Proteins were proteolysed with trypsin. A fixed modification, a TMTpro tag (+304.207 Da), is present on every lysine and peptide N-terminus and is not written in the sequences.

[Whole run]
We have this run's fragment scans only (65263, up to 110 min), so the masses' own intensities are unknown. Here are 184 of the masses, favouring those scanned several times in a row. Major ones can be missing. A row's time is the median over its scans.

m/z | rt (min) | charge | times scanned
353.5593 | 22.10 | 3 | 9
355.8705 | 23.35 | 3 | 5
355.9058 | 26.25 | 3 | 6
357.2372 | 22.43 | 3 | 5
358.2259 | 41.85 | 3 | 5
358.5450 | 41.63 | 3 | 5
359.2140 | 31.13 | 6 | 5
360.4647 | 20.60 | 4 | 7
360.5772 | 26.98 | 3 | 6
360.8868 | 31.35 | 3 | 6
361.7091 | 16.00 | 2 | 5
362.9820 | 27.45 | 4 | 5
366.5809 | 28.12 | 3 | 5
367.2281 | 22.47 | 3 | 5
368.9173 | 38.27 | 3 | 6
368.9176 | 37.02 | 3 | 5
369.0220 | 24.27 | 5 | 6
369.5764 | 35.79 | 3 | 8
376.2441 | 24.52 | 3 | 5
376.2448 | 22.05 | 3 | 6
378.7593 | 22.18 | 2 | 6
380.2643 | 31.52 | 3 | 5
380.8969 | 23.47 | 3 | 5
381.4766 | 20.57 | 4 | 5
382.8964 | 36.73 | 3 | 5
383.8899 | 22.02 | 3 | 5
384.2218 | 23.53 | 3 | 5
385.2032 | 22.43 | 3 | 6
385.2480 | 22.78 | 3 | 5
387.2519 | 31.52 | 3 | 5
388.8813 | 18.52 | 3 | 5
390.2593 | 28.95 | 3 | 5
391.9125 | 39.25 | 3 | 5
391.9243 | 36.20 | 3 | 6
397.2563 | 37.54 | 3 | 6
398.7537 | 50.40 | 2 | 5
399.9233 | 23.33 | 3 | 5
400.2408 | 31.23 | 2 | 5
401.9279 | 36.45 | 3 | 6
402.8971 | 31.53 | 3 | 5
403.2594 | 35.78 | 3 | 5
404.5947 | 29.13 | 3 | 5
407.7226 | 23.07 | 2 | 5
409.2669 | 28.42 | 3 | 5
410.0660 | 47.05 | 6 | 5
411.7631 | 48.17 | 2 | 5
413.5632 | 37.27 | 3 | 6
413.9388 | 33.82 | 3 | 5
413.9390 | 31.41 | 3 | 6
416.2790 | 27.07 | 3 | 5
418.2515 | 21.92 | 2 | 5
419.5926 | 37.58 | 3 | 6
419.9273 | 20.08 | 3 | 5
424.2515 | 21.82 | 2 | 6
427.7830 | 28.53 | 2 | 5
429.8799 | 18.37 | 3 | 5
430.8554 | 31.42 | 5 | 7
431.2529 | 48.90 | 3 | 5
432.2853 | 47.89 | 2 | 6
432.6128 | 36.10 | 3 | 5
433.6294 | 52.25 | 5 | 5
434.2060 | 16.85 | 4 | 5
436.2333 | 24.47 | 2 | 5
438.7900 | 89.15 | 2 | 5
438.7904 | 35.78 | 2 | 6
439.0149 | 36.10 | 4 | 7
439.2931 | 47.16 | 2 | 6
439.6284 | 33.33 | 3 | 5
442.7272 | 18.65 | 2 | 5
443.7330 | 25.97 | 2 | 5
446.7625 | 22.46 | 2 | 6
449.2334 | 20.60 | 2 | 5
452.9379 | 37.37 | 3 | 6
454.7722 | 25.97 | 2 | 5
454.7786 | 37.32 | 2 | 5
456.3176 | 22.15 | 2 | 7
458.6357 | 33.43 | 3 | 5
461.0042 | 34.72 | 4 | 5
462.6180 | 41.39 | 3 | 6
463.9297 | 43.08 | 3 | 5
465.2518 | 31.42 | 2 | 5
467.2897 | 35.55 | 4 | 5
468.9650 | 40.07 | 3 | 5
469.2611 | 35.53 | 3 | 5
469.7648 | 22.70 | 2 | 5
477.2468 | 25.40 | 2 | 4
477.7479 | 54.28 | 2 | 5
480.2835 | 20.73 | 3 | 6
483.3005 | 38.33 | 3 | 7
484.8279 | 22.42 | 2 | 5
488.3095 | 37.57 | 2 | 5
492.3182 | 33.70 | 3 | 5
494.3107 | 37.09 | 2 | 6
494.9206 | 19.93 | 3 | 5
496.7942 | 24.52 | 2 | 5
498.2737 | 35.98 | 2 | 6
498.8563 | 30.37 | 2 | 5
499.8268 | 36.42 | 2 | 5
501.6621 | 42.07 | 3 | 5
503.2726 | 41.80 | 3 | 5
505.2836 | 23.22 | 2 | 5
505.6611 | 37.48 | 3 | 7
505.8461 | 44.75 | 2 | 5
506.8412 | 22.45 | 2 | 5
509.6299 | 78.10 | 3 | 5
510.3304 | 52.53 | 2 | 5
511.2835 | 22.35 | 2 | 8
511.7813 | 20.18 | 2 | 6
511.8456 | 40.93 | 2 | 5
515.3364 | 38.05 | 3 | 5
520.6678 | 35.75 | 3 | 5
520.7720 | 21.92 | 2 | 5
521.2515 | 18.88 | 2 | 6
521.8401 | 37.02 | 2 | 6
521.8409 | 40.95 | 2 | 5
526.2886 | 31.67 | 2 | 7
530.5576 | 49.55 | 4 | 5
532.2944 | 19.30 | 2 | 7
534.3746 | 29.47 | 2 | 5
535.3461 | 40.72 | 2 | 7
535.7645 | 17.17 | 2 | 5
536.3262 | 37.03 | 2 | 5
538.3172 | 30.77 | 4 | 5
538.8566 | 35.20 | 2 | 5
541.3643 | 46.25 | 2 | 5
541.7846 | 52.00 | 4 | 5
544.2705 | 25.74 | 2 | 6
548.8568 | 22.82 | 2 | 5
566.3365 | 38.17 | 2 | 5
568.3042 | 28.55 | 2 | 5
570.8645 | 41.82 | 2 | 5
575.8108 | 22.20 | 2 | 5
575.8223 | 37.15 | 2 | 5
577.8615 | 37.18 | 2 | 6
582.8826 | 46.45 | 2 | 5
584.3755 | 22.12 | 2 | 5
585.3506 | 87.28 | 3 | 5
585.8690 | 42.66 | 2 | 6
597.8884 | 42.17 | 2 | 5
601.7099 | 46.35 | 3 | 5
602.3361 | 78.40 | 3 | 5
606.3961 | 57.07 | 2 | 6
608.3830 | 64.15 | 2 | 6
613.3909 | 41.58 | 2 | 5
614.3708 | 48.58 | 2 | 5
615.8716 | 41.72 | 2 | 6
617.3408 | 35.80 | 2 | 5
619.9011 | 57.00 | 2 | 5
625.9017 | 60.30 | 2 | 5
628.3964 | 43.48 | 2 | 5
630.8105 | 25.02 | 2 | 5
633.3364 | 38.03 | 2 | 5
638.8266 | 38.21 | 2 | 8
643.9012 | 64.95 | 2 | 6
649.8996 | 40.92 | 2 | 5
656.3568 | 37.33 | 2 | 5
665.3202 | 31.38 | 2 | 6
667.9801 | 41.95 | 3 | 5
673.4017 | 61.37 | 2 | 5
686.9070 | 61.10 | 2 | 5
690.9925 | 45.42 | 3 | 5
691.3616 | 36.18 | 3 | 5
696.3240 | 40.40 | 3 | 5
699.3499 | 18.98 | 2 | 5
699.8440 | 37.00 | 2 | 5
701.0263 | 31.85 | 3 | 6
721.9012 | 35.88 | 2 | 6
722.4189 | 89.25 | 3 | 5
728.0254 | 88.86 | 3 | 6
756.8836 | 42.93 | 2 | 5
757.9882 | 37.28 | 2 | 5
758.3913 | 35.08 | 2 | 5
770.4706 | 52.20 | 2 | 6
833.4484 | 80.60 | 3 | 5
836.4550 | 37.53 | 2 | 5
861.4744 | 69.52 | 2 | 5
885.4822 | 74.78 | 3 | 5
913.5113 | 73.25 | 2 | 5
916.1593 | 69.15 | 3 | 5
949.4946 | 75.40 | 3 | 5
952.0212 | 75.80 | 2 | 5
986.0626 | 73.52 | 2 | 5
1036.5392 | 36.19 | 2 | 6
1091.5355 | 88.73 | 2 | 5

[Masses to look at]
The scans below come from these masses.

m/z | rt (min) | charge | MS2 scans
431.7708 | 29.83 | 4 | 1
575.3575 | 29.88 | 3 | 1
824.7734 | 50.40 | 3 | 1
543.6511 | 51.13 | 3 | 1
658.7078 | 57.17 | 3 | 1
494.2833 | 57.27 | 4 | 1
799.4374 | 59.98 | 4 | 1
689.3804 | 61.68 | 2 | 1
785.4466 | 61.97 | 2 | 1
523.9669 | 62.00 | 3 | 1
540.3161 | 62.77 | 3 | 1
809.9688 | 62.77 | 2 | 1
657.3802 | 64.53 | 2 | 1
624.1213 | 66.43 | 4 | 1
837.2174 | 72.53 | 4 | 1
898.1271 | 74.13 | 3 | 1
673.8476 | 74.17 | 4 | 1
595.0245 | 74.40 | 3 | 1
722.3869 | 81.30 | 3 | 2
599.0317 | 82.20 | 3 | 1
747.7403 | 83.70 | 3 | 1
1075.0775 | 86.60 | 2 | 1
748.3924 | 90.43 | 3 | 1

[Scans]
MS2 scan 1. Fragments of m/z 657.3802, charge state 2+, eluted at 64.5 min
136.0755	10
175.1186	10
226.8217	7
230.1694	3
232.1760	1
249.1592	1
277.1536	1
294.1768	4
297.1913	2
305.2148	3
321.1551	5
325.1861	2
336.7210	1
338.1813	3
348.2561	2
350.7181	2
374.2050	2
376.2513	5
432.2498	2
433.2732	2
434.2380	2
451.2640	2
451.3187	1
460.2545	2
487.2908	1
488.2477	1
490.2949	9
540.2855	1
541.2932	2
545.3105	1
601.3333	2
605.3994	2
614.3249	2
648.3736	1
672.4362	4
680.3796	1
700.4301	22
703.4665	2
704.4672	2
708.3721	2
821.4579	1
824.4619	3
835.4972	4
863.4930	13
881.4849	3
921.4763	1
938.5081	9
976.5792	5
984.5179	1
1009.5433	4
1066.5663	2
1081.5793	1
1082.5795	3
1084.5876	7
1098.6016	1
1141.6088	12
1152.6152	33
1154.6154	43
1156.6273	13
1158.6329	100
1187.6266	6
Hits:
1. AGGPLYLYR 99%
Labelled peaks: Y immonium at 136.08, y1 at 175.12, intact tag at 305.21, y2-NH3 at 321.16, internal-GGPL at 325.19, y2 at 338.18, a1 at 348.26, internal-PLY at 374.21, b1 at 376.25, b2 at 433.27, y3-NH3 at 434.24, y3 at 451.26, internal-PLYL at 487.29, b3 at 490.29, y4 at 614.32, precursor-H2O²⁺ at 648.37, a5 at 672.44, b5 at 700.43, y6 at 824.46, a6 at 835.50, b6 at 863.49, y7 at 881.48, y8-NH3 at 921.48, y8 at 938.51, b7 at 976.58

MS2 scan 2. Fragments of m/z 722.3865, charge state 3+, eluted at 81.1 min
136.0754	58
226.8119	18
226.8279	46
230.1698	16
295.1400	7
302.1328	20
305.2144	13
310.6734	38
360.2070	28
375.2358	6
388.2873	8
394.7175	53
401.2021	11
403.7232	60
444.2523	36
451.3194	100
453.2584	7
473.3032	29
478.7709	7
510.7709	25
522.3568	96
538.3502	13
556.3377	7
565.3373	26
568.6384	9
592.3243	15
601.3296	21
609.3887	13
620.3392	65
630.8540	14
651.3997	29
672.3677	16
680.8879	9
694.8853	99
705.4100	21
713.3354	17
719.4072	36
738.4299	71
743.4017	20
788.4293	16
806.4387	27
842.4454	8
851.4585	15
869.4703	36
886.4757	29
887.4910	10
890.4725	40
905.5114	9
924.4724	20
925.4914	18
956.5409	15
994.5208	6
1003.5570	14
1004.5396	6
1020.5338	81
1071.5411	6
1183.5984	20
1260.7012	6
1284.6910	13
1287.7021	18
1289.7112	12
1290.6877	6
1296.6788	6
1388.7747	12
Hits:
1. PAM(+15.99)VSVDYLMSEAK 99%
Labelled peaks: Y immonium at 136.08, internal-SVD at 302.13, intact tag at 305.21, internal-VSVD at 401.20, y1 at 451.32, b2 at 473.30, y2 at 522.36, b3-CH4SO at 556.34, b3 at 620.34, y3 at 651.40, b4 at 719.41, y4 at 738.43, b5-H2O at 788.43, b5 at 806.44, y5-H2O at 851.46, y5 at 869.47, b6-H2O at 887.49, b6 at 905.51, b7-CH4SO at 956.54, b7 at 1020.53, b8 at 1183.60, b9 at 1296.68

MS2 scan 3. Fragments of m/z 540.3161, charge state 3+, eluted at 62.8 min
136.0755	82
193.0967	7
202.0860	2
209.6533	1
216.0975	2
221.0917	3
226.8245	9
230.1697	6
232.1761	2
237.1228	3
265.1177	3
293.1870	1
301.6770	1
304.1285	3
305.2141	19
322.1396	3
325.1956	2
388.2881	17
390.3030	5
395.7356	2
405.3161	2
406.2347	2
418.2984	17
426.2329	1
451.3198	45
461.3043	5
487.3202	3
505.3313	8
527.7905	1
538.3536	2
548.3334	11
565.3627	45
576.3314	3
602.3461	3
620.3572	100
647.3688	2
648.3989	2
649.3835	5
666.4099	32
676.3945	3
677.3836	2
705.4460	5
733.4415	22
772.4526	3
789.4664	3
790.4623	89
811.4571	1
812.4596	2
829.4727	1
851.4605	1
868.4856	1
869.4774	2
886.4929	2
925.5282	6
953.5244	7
Hits:
1. LSDLGYTNK 99%
Labelled peaks: Y immonium at 136.08, internal-GY-CO at 193.10, internal-TN at 216.10, internal-GY at 221.09, internal-YT-CO at 237.12, internal-YT at 265.12, internal-GYT-H2O at 304.13, intact tag at 305.21, internal-GYT at 322.14, y3-NH3²⁺ at 325.20, a1 at 390.30, y4-H2O²⁺ at 406.23, b1 at 418.30, y1 at 451.32, b2-H2O at 487.32, b2 at 505.33, y2-NH3 at 548.33, y2 at 565.36, b3-H2O at 602.35, b3 at 620.36, y3-H2O at 648.40, y3-NH3 at 649.38, y3 at 666.41, a4 at 705.45, b4 at 733.44, b5-H2O at 772.45, b5 at 790.46, y4-H2O at 811.46, y4 at 829.47, y5-H2O at 868.49, y5 at 886.49, a6 at 925.53, b6 at 953.52

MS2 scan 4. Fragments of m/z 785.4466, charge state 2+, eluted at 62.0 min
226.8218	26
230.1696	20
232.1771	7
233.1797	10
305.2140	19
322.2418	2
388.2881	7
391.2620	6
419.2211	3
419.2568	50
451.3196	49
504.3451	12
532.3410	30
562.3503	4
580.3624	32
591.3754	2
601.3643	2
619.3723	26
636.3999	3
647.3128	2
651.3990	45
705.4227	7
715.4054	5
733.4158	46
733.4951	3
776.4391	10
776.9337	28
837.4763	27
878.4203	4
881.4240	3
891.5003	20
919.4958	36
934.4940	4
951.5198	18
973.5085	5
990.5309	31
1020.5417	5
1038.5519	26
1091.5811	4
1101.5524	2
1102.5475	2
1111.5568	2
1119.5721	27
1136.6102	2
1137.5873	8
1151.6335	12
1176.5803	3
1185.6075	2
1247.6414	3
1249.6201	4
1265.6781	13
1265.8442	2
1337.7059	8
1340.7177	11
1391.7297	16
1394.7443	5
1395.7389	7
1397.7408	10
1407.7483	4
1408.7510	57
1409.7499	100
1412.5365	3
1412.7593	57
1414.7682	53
Hits:
1. NLSNWAEK 99%
Labelled peaks: intact tag at 305.21, a1 at 391.26, b1 at 419.26, y1 at 451.32, a2 at 504.35, b2 at 532.34, y2-H2O at 562.35, y2 at 580.36, a3 at 591.38, b3-H2O at 601.36, b3 at 619.37, y3 at 651.40, a4 at 705.42, b4-H2O at 715.41, b4 at 733.42, precursor-H2O²⁺ at 776.44, precursor-NH3²⁺ at 776.93, y4 at 837.48, a5 at 891.50, b5 at 919.50, y5-NH3 at 934.49, y5 at 951.52, b6-NH3 at 973.51, b6 at 990.53, y6-H2O at 1020.54, y6 at 1038.55, a7 at 1091.58, b7-NH3 at 1102.55, b7 at 1119.57, y7 at 1151.63

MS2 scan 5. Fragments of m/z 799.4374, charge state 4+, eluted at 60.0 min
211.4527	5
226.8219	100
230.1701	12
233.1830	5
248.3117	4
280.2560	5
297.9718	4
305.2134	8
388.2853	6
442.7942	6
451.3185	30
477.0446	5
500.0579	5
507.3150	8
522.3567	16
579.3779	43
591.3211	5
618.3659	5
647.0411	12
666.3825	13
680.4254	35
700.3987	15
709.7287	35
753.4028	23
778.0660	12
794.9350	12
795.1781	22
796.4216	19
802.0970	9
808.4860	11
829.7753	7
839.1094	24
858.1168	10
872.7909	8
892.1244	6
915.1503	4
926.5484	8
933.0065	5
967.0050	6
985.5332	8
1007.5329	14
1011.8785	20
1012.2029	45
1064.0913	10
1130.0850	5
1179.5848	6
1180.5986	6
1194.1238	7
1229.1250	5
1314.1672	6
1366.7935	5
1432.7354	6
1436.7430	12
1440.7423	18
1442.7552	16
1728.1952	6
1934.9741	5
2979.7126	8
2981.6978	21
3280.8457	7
Hits:
1. KFEENKYSGMMEQTGAK 99%
Labelled peaks: intact tag at 305.21, b2²⁺ at 442.79, y1 at 451.32, b3²⁺ at 507.32, y2 at 522.36, y3 at 579.38, b8³⁺ at 647.04, y4 at 680.43, b10³⁺ at 709.73, b11³⁺ at 753.40, precursor-H2O⁴⁺ at 794.94, precursor-NH3⁴⁺ at 795.18, b12³⁺ at 796.42, y5 at 808.49, b13³⁺ at 839.11, b14³⁺ at 872.79, b7²⁺ at 926.55, b10²⁺ at 1064.09, b12²⁺ at 1194.12

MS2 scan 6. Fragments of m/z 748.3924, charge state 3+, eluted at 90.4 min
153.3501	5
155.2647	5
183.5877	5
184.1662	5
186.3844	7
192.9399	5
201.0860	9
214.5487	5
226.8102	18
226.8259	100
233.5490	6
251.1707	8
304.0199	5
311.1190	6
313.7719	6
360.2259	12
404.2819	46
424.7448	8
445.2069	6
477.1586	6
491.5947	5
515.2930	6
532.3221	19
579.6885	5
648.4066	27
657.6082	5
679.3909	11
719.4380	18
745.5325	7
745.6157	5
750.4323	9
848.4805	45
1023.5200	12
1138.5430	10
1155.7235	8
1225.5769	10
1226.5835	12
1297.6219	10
Hits:
1. VPFAEVASDGSEAFPFLR 99%
Labelled peaks: internal-AE at 201.09, b1 at 404.28, internal-PFAE at 445.21, y4-NH3 at 515.29, y4 at 532.32, b3 at 648.41, y5 at 679.39, b4 at 719.44, y6 at 750.43, b5 at 848.48, y9 at 1023.52, y10 at 1138.54, y11 at 1225.58, y11 iso1 at 1226.58

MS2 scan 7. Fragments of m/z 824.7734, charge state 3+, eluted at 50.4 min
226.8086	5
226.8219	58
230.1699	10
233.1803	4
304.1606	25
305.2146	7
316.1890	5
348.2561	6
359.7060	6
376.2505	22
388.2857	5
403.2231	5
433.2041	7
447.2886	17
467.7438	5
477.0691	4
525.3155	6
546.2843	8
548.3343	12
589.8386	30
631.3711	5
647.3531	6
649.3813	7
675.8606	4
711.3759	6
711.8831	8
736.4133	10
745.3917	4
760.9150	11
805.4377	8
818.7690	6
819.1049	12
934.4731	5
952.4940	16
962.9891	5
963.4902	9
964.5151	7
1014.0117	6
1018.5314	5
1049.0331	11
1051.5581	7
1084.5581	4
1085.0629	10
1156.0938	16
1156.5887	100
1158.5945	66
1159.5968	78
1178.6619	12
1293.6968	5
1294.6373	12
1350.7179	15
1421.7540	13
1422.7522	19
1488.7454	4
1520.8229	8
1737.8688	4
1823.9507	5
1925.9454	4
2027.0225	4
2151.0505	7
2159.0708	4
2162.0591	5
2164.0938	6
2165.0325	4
Hits:
1. AATTSSEVAGDEAKIEER 99%
Labelled peaks: y2 at 304.16, intact tag at 305.21, a1 at 348.26, b1 at 376.25, y3 at 433.20, b2 at 447.29, y6²⁺ at 525.32, y4 at 546.28, b3 at 548.33, y7²⁺ at 589.84, b4-H2O at 631.37, y8²⁺ at 647.35, b4 at 649.38, y9²⁺ at 675.86, y10²⁺ at 711.38, y10²⁺ iso1 at 711.88, b5 at 736.41, y11²⁺ at 760.92, b6-H2O at 805.44, precursor-H2O³⁺ at 818.77, precursor-NH3³⁺ at 819.10, b7-H2O at 934.47, b7 at 952.49, y15²⁺ at 962.99, y15²⁺ iso1 at 963.49, y17²⁺ at 1049.03, b8 at 1051.56, y7 at 1178.66, y8 at 1293.70, b11 at 1294.64, y9 at 1350.72, y10 at 1421.75, y10 iso1 at 1422.75, y11 at 1520.82

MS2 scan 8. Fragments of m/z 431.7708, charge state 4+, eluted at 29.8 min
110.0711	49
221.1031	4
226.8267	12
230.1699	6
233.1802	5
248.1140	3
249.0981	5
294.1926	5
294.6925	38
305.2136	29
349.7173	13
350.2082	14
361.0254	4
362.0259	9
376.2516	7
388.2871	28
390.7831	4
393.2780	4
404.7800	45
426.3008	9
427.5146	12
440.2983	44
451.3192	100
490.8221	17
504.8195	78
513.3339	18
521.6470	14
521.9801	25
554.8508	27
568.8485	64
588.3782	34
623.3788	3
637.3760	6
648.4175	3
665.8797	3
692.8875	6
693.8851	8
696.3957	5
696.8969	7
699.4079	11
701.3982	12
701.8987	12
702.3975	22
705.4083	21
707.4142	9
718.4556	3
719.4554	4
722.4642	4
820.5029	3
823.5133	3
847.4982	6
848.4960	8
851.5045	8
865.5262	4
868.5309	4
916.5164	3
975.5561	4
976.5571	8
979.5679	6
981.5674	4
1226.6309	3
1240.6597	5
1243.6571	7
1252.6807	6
Hits:
1. AKAEQHK 99%
Labelled peaks: H immonium at 110.07, y2²⁺ at 294.69, intact tag at 305.21, y3-NH3²⁺ at 350.21, b1 at 376.25, b2²⁺ at 404.78, precursor-NH3⁴⁺ at 427.51, b3²⁺ at 440.30, y1 at 451.32, b4²⁺ at 504.82, b5²⁺ at 568.85, y2 at 588.38, b6²⁺ at 637.38, y3-NH3 at 699.41, y5 at 916.52

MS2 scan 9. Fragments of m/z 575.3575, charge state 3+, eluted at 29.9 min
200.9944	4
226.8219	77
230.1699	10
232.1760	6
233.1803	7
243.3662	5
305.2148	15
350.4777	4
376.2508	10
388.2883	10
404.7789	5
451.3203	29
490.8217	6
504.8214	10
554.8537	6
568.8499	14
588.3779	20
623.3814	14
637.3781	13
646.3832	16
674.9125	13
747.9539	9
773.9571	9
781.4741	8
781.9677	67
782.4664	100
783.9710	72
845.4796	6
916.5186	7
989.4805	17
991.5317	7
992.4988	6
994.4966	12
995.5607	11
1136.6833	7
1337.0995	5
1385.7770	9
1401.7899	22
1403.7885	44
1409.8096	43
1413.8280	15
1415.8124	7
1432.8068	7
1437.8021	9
Same neutral mass as scan 8, at another charge and at about the same time. The peaks in common include that scan's b1, b2²⁺, b4²⁺, b5²⁺, b6²⁺, y1, y2 and y5.
Hits:
1. AKAEQHK 99%
Labelled peaks: intact tag at 305.21, b1 at 376.25, b2²⁺ at 404.78, y1 at 451.32, b4²⁺ at 504.82, b5²⁺ at 568.85, y2 at 588.38, b6²⁺ at 637.38, y6²⁺ at 674.91, y4 at 845.48, y5 at 916.52, b5 at 1136.68

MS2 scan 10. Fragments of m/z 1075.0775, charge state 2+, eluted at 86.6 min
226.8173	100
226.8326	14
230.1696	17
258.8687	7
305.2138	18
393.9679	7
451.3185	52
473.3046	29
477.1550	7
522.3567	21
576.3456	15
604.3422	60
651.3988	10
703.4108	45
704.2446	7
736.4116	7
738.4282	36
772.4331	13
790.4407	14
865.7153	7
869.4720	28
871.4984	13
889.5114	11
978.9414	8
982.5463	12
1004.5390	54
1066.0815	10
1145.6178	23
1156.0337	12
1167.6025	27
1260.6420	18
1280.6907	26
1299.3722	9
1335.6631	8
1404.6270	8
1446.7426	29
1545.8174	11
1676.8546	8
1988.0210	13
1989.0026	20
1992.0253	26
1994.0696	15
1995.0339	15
Compared with scan 2, this peptide measures about 16.00 Da lighter. Recurring here: scan 2's b2, y1, y2, y3, y4 and y5. Moved by the same mass: scan 2's b3 to 604.34, b4 to 703.41, b5 to 790.44, b6 to 889.51, b7 to 1004.54.
Hits:
1. PAMVSVDYLMSEAK 99%
Labelled peaks: intact tag at 305.21, y1 at 451.32, b2 at 473.30, y2 at 522.36, a3 at 576.35, b3 at 604.34, y3 at 651.40, b4 at 703.41, y4 at 738.43, b5-H2O at 772.43, b5 at 790.44, y5 at 869.47, b6-H2O at 871.50, b6 at 889.51, y6 at 982.55, b7 at 1004.54, precursor-H2O²⁺ at 1066.08, y7 at 1145.62, b8 at 1167.60, y8 at 1260.64, b9 at 1280.69, y10 at 1446.74, y11 at 1545.82, y12 at 1676.85

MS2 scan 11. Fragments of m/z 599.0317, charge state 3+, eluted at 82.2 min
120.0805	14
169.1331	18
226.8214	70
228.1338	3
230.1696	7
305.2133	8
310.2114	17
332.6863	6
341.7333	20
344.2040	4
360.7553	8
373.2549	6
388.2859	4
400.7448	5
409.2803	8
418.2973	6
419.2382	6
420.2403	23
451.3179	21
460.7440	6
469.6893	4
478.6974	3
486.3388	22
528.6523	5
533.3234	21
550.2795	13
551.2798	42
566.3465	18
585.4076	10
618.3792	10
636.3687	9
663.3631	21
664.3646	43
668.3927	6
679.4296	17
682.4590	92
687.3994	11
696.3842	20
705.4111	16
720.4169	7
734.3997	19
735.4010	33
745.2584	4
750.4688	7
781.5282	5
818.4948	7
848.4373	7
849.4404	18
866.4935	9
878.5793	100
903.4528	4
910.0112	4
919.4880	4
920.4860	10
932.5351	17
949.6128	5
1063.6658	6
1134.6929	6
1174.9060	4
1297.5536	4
Hits:
1. IAESINIALDK 90%
Labelled peaks: intact tag at 305.21, b1 at 418.30, y1 at 451.32, y2 at 566.35, b3 at 618.38, y3 at 679.43, b4-H2O at 687.40, b4 at 705.41, y4 at 750.47, b5 at 818.49, b6 at 932.54

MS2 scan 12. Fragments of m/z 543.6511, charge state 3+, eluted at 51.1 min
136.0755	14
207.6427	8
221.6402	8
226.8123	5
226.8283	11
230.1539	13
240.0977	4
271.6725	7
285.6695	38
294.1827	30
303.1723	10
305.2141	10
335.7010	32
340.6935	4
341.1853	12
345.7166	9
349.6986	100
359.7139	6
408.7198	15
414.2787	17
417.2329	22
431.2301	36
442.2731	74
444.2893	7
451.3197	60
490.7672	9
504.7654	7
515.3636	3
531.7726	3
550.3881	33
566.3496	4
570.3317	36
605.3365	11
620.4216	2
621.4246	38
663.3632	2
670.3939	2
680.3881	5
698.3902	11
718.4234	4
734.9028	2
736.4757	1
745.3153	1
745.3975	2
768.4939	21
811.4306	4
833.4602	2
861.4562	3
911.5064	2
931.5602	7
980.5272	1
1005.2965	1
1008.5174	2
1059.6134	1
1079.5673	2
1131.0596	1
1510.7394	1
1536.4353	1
Hits:
1. HQQYFAVK 99%
Labelled peaks: Y immonium at 136.08, b1²⁺ at 221.64, b2²⁺ at 285.67, intact tag at 305.21, b3-H2O²⁺ at 340.69, b3-NH3²⁺ at 341.19, b3²⁺ at 349.70, a1 at 414.28, b4²⁺ at 431.23, b1 at 442.27, y1 at 451.32, b5²⁺ at 504.77, b6-NH3²⁺ at 531.77, y2 at 550.39, b2 at 570.33, y3 at 621.42, a3 at 670.39, b3 at 698.39, y4 at 768.49, a4 at 833.46, b4 at 861.46, y5 at 931.56, a5 at 980.53, b5 at 1008.52, y6 at 1059.61, b6 at 1079.57

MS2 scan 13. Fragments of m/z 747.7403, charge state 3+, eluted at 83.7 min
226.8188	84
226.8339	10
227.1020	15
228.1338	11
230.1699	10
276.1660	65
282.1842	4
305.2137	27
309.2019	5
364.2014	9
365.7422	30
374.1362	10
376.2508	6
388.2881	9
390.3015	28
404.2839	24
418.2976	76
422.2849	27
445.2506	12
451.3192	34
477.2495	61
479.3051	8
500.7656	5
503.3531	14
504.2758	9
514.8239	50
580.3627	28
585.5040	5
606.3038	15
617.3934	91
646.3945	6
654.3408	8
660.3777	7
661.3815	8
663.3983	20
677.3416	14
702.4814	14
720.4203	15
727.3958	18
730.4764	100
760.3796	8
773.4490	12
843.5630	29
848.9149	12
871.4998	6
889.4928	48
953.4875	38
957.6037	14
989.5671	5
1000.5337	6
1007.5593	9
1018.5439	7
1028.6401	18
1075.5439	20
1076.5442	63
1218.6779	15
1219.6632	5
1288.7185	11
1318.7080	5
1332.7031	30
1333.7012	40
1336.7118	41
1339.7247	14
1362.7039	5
Hits:
1. VVNIINAMEPEM(+15.99)EK 99%
Labelled peaks: intact tag at 305.21, y3²⁺ at 364.20, internal-PEM(+15.99) at 374.14, b1 at 404.28, y5-CH4SO²⁺ at 445.25, y1 at 451.32, y5²⁺ at 477.25, b2 at 503.35, y2 at 580.36, b3 at 617.39, y3-CH4SO at 663.40, a4 at 702.48, y3 at 727.40, b4 at 730.48, b5 at 843.56, y5-CH4SO at 889.49, y5 at 953.49, b6 at 957.60, b7 at 1028.64, b9 at 1288.72

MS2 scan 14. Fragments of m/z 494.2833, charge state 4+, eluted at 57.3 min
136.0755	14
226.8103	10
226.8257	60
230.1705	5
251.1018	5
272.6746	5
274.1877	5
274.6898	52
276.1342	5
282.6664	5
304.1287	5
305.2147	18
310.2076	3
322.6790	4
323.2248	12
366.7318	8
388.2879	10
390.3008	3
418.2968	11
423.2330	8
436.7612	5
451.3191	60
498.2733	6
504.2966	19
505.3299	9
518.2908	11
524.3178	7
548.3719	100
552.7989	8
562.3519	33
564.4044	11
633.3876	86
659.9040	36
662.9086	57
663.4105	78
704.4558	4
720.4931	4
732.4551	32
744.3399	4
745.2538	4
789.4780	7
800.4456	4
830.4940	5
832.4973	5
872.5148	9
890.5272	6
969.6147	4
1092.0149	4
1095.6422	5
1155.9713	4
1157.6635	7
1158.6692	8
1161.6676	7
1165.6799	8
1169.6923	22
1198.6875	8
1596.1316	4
Hits:
1. LSGAVGTYSSQAPK 99%
Labelled peaks: Y immonium at 136.08, internal-YS at 251.10, y2²⁺ at 274.69, intact tag at 305.21, y3²⁺ at 310.21, a1 at 390.30, b1 at 418.30, y1 at 451.32, b2 at 505.33, y2 at 548.37, b3 at 562.35, b4 at 633.39, b5 at 732.46, b6 at 789.48, b7-H2O at 872.51, b7 at 890.53

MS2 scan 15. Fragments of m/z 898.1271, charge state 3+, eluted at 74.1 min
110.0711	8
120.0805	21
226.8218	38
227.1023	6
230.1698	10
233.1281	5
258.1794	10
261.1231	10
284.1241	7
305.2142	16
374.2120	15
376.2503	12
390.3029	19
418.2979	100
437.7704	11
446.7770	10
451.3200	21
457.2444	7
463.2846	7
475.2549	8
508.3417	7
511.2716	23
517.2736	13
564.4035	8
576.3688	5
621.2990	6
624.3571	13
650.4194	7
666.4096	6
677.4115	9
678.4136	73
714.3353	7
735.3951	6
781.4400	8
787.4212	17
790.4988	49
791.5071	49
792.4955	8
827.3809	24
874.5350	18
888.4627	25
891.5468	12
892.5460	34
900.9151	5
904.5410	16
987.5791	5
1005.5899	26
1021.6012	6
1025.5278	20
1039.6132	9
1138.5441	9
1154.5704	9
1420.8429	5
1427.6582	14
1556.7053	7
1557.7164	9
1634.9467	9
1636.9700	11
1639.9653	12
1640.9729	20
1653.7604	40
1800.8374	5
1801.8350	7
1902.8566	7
Hits:
1. LPYITFPEGSEEHTYLHAQR 99%
Labelled peaks: H immonium at 110.07, F immonium at 120.08, internal-PE at 227.10, internal-PY-CO at 233.13, internal-PY at 261.12, internal-PEG at 284.12, intact tag at 305.21, y3 at 374.21, a1 at 390.30, b1 at 418.30, internal-PYIT at 475.25, y4 at 511.27, y5 at 624.36, a3 at 650.42, b3 at 678.41, y12²⁺ at 714.34, y6 at 787.42, b4 at 791.51, y14²⁺ at 827.38, b5-H2O at 874.54, y7 at 888.46, b5 at 892.55, y15²⁺ at 900.92, b6-H2O at 1021.60, y8 at 1025.53, b6 at 1039.61, y9 at 1154.57, y12 at 1427.66, y13 at 1556.71, y13 iso1 at 1557.72, y14 at 1653.76, y15 at 1800.84, y15 iso1 at 1801.84
Likely co-fragmented peptide: ASLTNLTPELK, charge 2, m/z 898.04; its peaks: y1 at 451.32, b2 at 463.28, y2 at 564.40, b3 at 576.37, b4 at 677.41, y4 at 790.50, y5 at 891.55, b6 at 904.54, b7 at 1005.59

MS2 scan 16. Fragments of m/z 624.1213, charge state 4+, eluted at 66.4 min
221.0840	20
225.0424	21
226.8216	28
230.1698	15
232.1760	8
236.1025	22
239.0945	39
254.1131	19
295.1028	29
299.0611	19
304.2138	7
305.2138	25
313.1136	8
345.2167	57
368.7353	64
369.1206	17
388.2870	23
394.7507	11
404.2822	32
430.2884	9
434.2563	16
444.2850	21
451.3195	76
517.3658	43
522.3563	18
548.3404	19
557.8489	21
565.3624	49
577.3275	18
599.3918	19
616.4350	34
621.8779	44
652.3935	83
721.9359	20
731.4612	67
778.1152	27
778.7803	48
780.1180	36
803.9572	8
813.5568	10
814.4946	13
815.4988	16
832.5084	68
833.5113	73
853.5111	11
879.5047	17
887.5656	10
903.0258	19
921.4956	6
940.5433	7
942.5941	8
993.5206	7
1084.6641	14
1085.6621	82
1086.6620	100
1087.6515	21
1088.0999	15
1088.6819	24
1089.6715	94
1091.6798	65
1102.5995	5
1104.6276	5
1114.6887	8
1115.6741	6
Hits:
1. RIDVVINQVTISDERK 99%
Labelled peaks: y2²⁺ at 304.21, intact tag at 305.21, b3²⁺ at 345.22, y3²⁺ at 368.74, b4²⁺ at 394.75, b5²⁺ at 444.29, y1 at 451.32, b7²⁺ at 557.85, b8²⁺ at 621.88, b10²⁺ at 721.94, y11²⁺ at 803.96, b13²⁺ at 879.50, b5 at 887.57, y13²⁺ at 903.03, y5-NH3 at 921.50, b7 at 1114.69

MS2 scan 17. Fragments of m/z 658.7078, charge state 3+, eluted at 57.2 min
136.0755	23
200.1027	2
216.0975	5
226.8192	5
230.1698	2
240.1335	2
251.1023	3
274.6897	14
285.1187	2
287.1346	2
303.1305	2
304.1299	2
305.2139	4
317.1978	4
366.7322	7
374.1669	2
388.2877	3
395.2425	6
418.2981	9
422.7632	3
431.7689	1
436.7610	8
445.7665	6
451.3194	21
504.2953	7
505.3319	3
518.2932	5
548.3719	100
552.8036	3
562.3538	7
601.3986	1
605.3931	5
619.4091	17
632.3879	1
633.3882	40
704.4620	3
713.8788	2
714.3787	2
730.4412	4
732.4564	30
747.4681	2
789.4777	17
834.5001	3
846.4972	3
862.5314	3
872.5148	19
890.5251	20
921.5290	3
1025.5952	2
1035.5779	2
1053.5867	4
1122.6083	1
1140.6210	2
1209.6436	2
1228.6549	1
The same neutral mass as scan 14, in a different charge state and at about the same time. The peaks in common include scan 14's b3, b4, b5, b6, b7, y1, y2 and y2²⁺.
Hits:
1. LSGAVGTYSSQAPK 99%
Labelled peaks: Y immonium at 136.08, internal-QA at 200.10, internal-SQ at 216.10, internal-YS at 251.10, y2²⁺ at 274.69, internal-SSQ-H2O at 285.12, internal-SQA at 287.13, internal-SSQ at 303.13, intact tag at 305.21, internal-SSQA at 374.17, b1 at 418.30, y1 at 451.32, b2 at 505.33, y2 at 548.37, b3 at 562.35, y3-H2O at 601.40, a4 at 605.39, y3 at 619.41, b4 at 633.39, a5 at 704.46, y4-NH3 at 730.44, b5 at 732.46, y4 at 747.47, b6 at 789.48, y5 at 834.50, a7 at 862.53, b7-H2O at 872.51, b7 at 890.53, y6 at 921.53, a8 at 1025.60, b8-H2O at 1035.58, b8 at 1053.59, b9-H2O at 1122.61, b9 at 1140.62, b10-H2O at 1209.64

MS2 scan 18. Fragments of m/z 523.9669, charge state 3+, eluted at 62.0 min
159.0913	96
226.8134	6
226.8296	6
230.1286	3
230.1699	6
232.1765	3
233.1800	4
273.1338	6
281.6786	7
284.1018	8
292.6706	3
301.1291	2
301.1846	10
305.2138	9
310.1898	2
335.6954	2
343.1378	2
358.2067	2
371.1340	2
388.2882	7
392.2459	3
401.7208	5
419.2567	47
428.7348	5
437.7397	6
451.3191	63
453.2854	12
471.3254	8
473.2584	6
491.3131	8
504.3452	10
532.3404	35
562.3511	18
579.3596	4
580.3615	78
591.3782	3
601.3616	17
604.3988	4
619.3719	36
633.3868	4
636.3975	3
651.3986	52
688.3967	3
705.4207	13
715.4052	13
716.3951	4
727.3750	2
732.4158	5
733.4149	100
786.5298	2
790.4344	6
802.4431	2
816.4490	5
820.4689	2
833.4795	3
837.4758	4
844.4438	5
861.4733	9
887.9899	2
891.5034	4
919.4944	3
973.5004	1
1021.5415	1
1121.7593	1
The same neutral mass as scan 4, at another charge and at about the same time. Recurring here: scan 4's b2, b3, b4, b5, y1, y2, y3 and y4.
Hits:
1. NLSNWAEK 99%
Labelled peaks: W immonium at 159.09, internal-NW-CO at 273.13, y2-H2O²⁺ at 281.68, internal-NW at 301.13, intact tag at 305.21, b1 at 419.26, y1 at 451.32, a2 at 504.35, b2 at 532.34, y2-H2O at 562.35, y2 at 580.36, a3 at 591.38, b3-H2O at 601.36, b3 at 619.37, y3-H2O at 633.39, y3 at 651.40, a4 at 705.42, b4-H2O at 715.41, b4-NH3 at 716.40, b4 at 733.41, y4 at 837.48, a5 at 891.50, b5 at 919.49, b6-NH3 at 973.50

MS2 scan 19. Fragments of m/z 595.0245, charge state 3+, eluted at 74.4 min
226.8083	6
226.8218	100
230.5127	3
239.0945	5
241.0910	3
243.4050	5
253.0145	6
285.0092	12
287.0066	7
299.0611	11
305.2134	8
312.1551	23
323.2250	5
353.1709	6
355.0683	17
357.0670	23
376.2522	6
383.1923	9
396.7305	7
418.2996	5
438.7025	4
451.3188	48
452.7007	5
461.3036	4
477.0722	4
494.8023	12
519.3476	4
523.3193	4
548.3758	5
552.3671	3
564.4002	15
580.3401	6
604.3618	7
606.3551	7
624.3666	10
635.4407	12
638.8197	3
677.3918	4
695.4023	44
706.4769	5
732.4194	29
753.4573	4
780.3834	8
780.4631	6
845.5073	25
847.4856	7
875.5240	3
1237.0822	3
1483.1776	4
Hits:
1. AFTAPVDAAALK 99%
Labelled peaks: intact tag at 305.21, internal-PVD at 312.16, b1 at 376.25, internal-APVD at 383.19, y1 at 451.32, b2 at 523.32, y2 at 564.40, b3-H2O at 606.36, b3 at 624.37, y3 at 635.44, b4-H2O at 677.39, b4 at 695.40, y4 at 706.48

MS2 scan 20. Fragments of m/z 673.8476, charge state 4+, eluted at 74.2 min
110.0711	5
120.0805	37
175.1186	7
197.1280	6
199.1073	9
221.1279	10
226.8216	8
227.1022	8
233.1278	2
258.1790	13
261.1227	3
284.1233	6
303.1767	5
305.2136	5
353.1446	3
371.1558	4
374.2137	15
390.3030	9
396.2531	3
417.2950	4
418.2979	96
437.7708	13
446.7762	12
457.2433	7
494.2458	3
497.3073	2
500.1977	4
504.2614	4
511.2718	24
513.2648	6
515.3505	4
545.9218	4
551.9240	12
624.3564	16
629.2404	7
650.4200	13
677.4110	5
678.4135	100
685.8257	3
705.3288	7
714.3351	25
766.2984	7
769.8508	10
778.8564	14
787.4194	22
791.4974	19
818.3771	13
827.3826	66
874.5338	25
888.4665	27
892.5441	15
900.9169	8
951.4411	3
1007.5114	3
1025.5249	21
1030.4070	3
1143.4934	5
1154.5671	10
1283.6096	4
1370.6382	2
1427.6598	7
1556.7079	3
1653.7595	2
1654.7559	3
The same neutral mass as scan 15, in a different charge state and at about the same time. Shared peaks include scan 15's y8, y9, y12, y12²⁺, y13, y14, y14²⁺ and y15²⁺.
Hits:
1. LPYITFPEGSEEHTYLHAQR 99%
Labelled peaks: H immonium at 110.07, F immonium at 120.08, y1 at 175.12, internal-PE-CO at 199.11, internal-PE at 227.10, internal-PY-CO at 233.13, internal-PY at 261.12, internal-PEG at 284.12, y2 at 303.18, intact tag at 305.21, internal-PEGS at 371.16, y3 at 374.21, a1 at 390.30, b1 at 418.30, y4-NH3 at 494.25, internal-PEGSE at 500.20, y8-H2O²⁺ at 504.26, y4 at 511.27, y8²⁺ at 513.26, b2 at 515.35, y14³⁺ at 551.92, y5 at 624.36, internal-PEGSEE at 629.24, a3 at 650.42, b3 at 678.41, y11²⁺ at 685.83, y12-H2O²⁺ at 705.33, y12²⁺ at 714.34, y13-H2O²⁺ at 769.85, y13²⁺ at 778.86, y6 at 787.42, b4 at 791.50, y14-H2O²⁺ at 818.38, y14²⁺ at 827.38, b5-H2O at 874.53, y7 at 888.47, b5 at 892.54, y15²⁺ at 900.92, y16²⁺ at 951.44, y8-H2O at 1007.51, y8 at 1025.52, y9 at 1154.57, y10 at 1283.61, y11 at 1370.64, y12 at 1427.66, y13 at 1556.71, y14 at 1653.76, y14 iso1 at 1654.76

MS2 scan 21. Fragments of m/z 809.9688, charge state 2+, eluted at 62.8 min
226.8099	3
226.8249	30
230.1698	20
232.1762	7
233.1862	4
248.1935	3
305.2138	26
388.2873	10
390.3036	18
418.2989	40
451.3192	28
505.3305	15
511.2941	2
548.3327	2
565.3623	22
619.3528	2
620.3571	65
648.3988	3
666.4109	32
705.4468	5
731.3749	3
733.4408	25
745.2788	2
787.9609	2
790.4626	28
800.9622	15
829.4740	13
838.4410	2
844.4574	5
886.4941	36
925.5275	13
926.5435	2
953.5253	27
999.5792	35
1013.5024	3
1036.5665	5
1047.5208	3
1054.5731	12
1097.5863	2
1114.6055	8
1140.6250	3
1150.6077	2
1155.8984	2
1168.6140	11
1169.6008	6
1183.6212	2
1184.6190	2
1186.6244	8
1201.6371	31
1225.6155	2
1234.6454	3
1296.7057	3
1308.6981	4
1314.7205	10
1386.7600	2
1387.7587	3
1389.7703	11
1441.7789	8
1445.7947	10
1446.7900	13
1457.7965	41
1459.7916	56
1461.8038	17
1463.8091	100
Same neutral mass as scan 3, in a different charge state and at about the same time. Recurring here: scan 3's b4, b5, b6, y1, y2, y3, y4 and y5.
Hits:
1. LSDLGYTNK 99%
Labelled peaks: intact tag at 305.21, a1 at 390.30, b1 at 418.30, y1 at 451.32, b2 at 505.33, y2-NH3 at 548.33, y2 at 565.36, b3 at 620.36, y3-H2O at 648.40, y3 at 666.41, a4 at 705.45, b4 at 733.44, b5 at 790.46, precursor-H2O²⁺ at 800.96, y4 at 829.47, y5 at 886.49, a6 at 925.53, b6 at 953.53, y6 at 999.58, b7-H2O at 1036.57, b7 at 1054.57, y7-NH3 at 1097.59, y7 at 1114.61, a8 at 1140.63, b8-H2O at 1150.61, b8 at 1168.61, y8-H2O at 1183.62, y8-NH3 at 1184.62, y8 at 1201.64

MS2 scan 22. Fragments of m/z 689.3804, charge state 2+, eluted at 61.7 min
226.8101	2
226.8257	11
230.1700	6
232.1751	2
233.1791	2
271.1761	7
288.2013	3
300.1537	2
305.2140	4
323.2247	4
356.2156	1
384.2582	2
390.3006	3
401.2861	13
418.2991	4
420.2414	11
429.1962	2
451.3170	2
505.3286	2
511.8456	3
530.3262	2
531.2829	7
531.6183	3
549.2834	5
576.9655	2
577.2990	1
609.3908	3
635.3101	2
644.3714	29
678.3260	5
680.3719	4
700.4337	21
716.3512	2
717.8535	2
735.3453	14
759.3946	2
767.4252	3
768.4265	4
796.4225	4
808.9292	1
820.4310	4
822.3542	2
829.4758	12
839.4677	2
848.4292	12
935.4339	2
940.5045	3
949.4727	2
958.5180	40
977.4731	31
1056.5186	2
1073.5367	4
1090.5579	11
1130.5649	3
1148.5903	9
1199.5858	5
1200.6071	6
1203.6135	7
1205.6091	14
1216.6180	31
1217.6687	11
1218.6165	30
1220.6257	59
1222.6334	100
Hits:
1. DEEGLEIIR 99%
Labelled peaks: y2-NH3 at 271.18, y2 at 288.20, internal-EGL at 300.15, intact tag at 305.21, internal-LEI at 356.22, y3-NH3 at 384.26, y3 at 401.29, b1 at 420.24, internal-EEGL at 429.20, y4 at 530.33, b2 at 549.28, b3 at 678.33, precursor-H2O²⁺ at 680.37, y6 at 700.43, b4 at 735.35, a5 at 820.43, y7 at 829.48, b5 at 848.43, y8-H2O at 940.50, a6 at 949.47, y8 at 958.52, b6 at 977.47, b7 at 1090.56

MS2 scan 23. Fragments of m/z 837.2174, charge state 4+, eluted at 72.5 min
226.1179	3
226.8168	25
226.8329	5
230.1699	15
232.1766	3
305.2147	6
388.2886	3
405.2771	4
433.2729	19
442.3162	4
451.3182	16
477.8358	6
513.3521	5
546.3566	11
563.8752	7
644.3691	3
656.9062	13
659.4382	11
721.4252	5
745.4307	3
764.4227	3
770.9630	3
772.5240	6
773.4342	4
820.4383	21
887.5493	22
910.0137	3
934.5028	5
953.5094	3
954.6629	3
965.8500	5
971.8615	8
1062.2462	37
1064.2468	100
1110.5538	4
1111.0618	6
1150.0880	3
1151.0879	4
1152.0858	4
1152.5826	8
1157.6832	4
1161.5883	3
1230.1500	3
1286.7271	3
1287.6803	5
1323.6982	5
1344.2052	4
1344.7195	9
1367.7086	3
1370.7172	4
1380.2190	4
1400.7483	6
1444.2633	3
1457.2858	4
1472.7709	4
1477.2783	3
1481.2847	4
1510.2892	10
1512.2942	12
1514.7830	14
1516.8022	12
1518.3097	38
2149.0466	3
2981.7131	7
Hits:
1. QILLDTYYGRDYVEGETAAKK 99%
Labelled peaks: intact tag at 305.21, a1 at 405.28, b1 at 433.27, y2²⁺ at 442.32, y1 at 451.32, y3²⁺ at 477.84, y4²⁺ at 513.35, b2 at 546.36, y5²⁺ at 563.88, y7²⁺ at 656.91, b3 at 659.44, y8²⁺ at 721.43, b10²⁺ at 764.42, y9²⁺ at 770.96, b4 at 772.52, y16³⁺ at 820.44, b5 at 887.55, y11²⁺ at 910.01, y3 at 954.66, b20³⁺ at 965.85, y20³⁺ at 971.86, b16²⁺ at 1110.55, b16²⁺ iso1 at 1111.06, b17-H2O²⁺ at 1152.09, b17-NH3²⁺ at 1152.58, y16²⁺ at 1230.15, y17²⁺ at 1287.68, y18²⁺ at 1344.21, y19²⁺ at 1400.75, y20²⁺ at 1457.29

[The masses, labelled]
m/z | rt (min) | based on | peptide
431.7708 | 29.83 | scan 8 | AKAEQHK
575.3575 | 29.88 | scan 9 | AKAEQHK
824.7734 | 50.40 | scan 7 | AATTSSEVAGDEAKIEER
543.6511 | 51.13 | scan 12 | HQQYFAVK
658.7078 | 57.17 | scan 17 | LSGAVGTYSSQAPK
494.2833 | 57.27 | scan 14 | LSGAVGTYSSQAPK
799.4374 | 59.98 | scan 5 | KFEENKYSGMMEQTGAK
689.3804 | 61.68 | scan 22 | DEEGLEIIR
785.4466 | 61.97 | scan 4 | NLSNWAEK
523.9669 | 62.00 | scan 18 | NLSNWAEK
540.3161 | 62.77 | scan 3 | LSDLGYTNK
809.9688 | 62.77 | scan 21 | LSDLGYTNK
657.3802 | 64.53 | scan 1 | AGGPLYLYR
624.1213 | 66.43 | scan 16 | RIDVVINQVTISDERK
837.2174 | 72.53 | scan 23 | QILLDTYYGRDYVEGETAAKK
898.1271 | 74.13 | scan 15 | LPYITFPEGSEEHTYLHAQR
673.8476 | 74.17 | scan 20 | LPYITFPEGSEEHTYLHAQR
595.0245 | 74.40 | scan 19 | AFTAPVDAAALK
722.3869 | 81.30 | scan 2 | PAM(+15.99)VSVDYLMSEAK
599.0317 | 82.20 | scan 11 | IAESINIALDK
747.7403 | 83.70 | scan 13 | VVNIINAMEPEM(+15.99)EK
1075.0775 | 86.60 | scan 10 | PAMVSVDYLMSEAK
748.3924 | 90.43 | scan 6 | VPFAEVASDGSEAFPFLR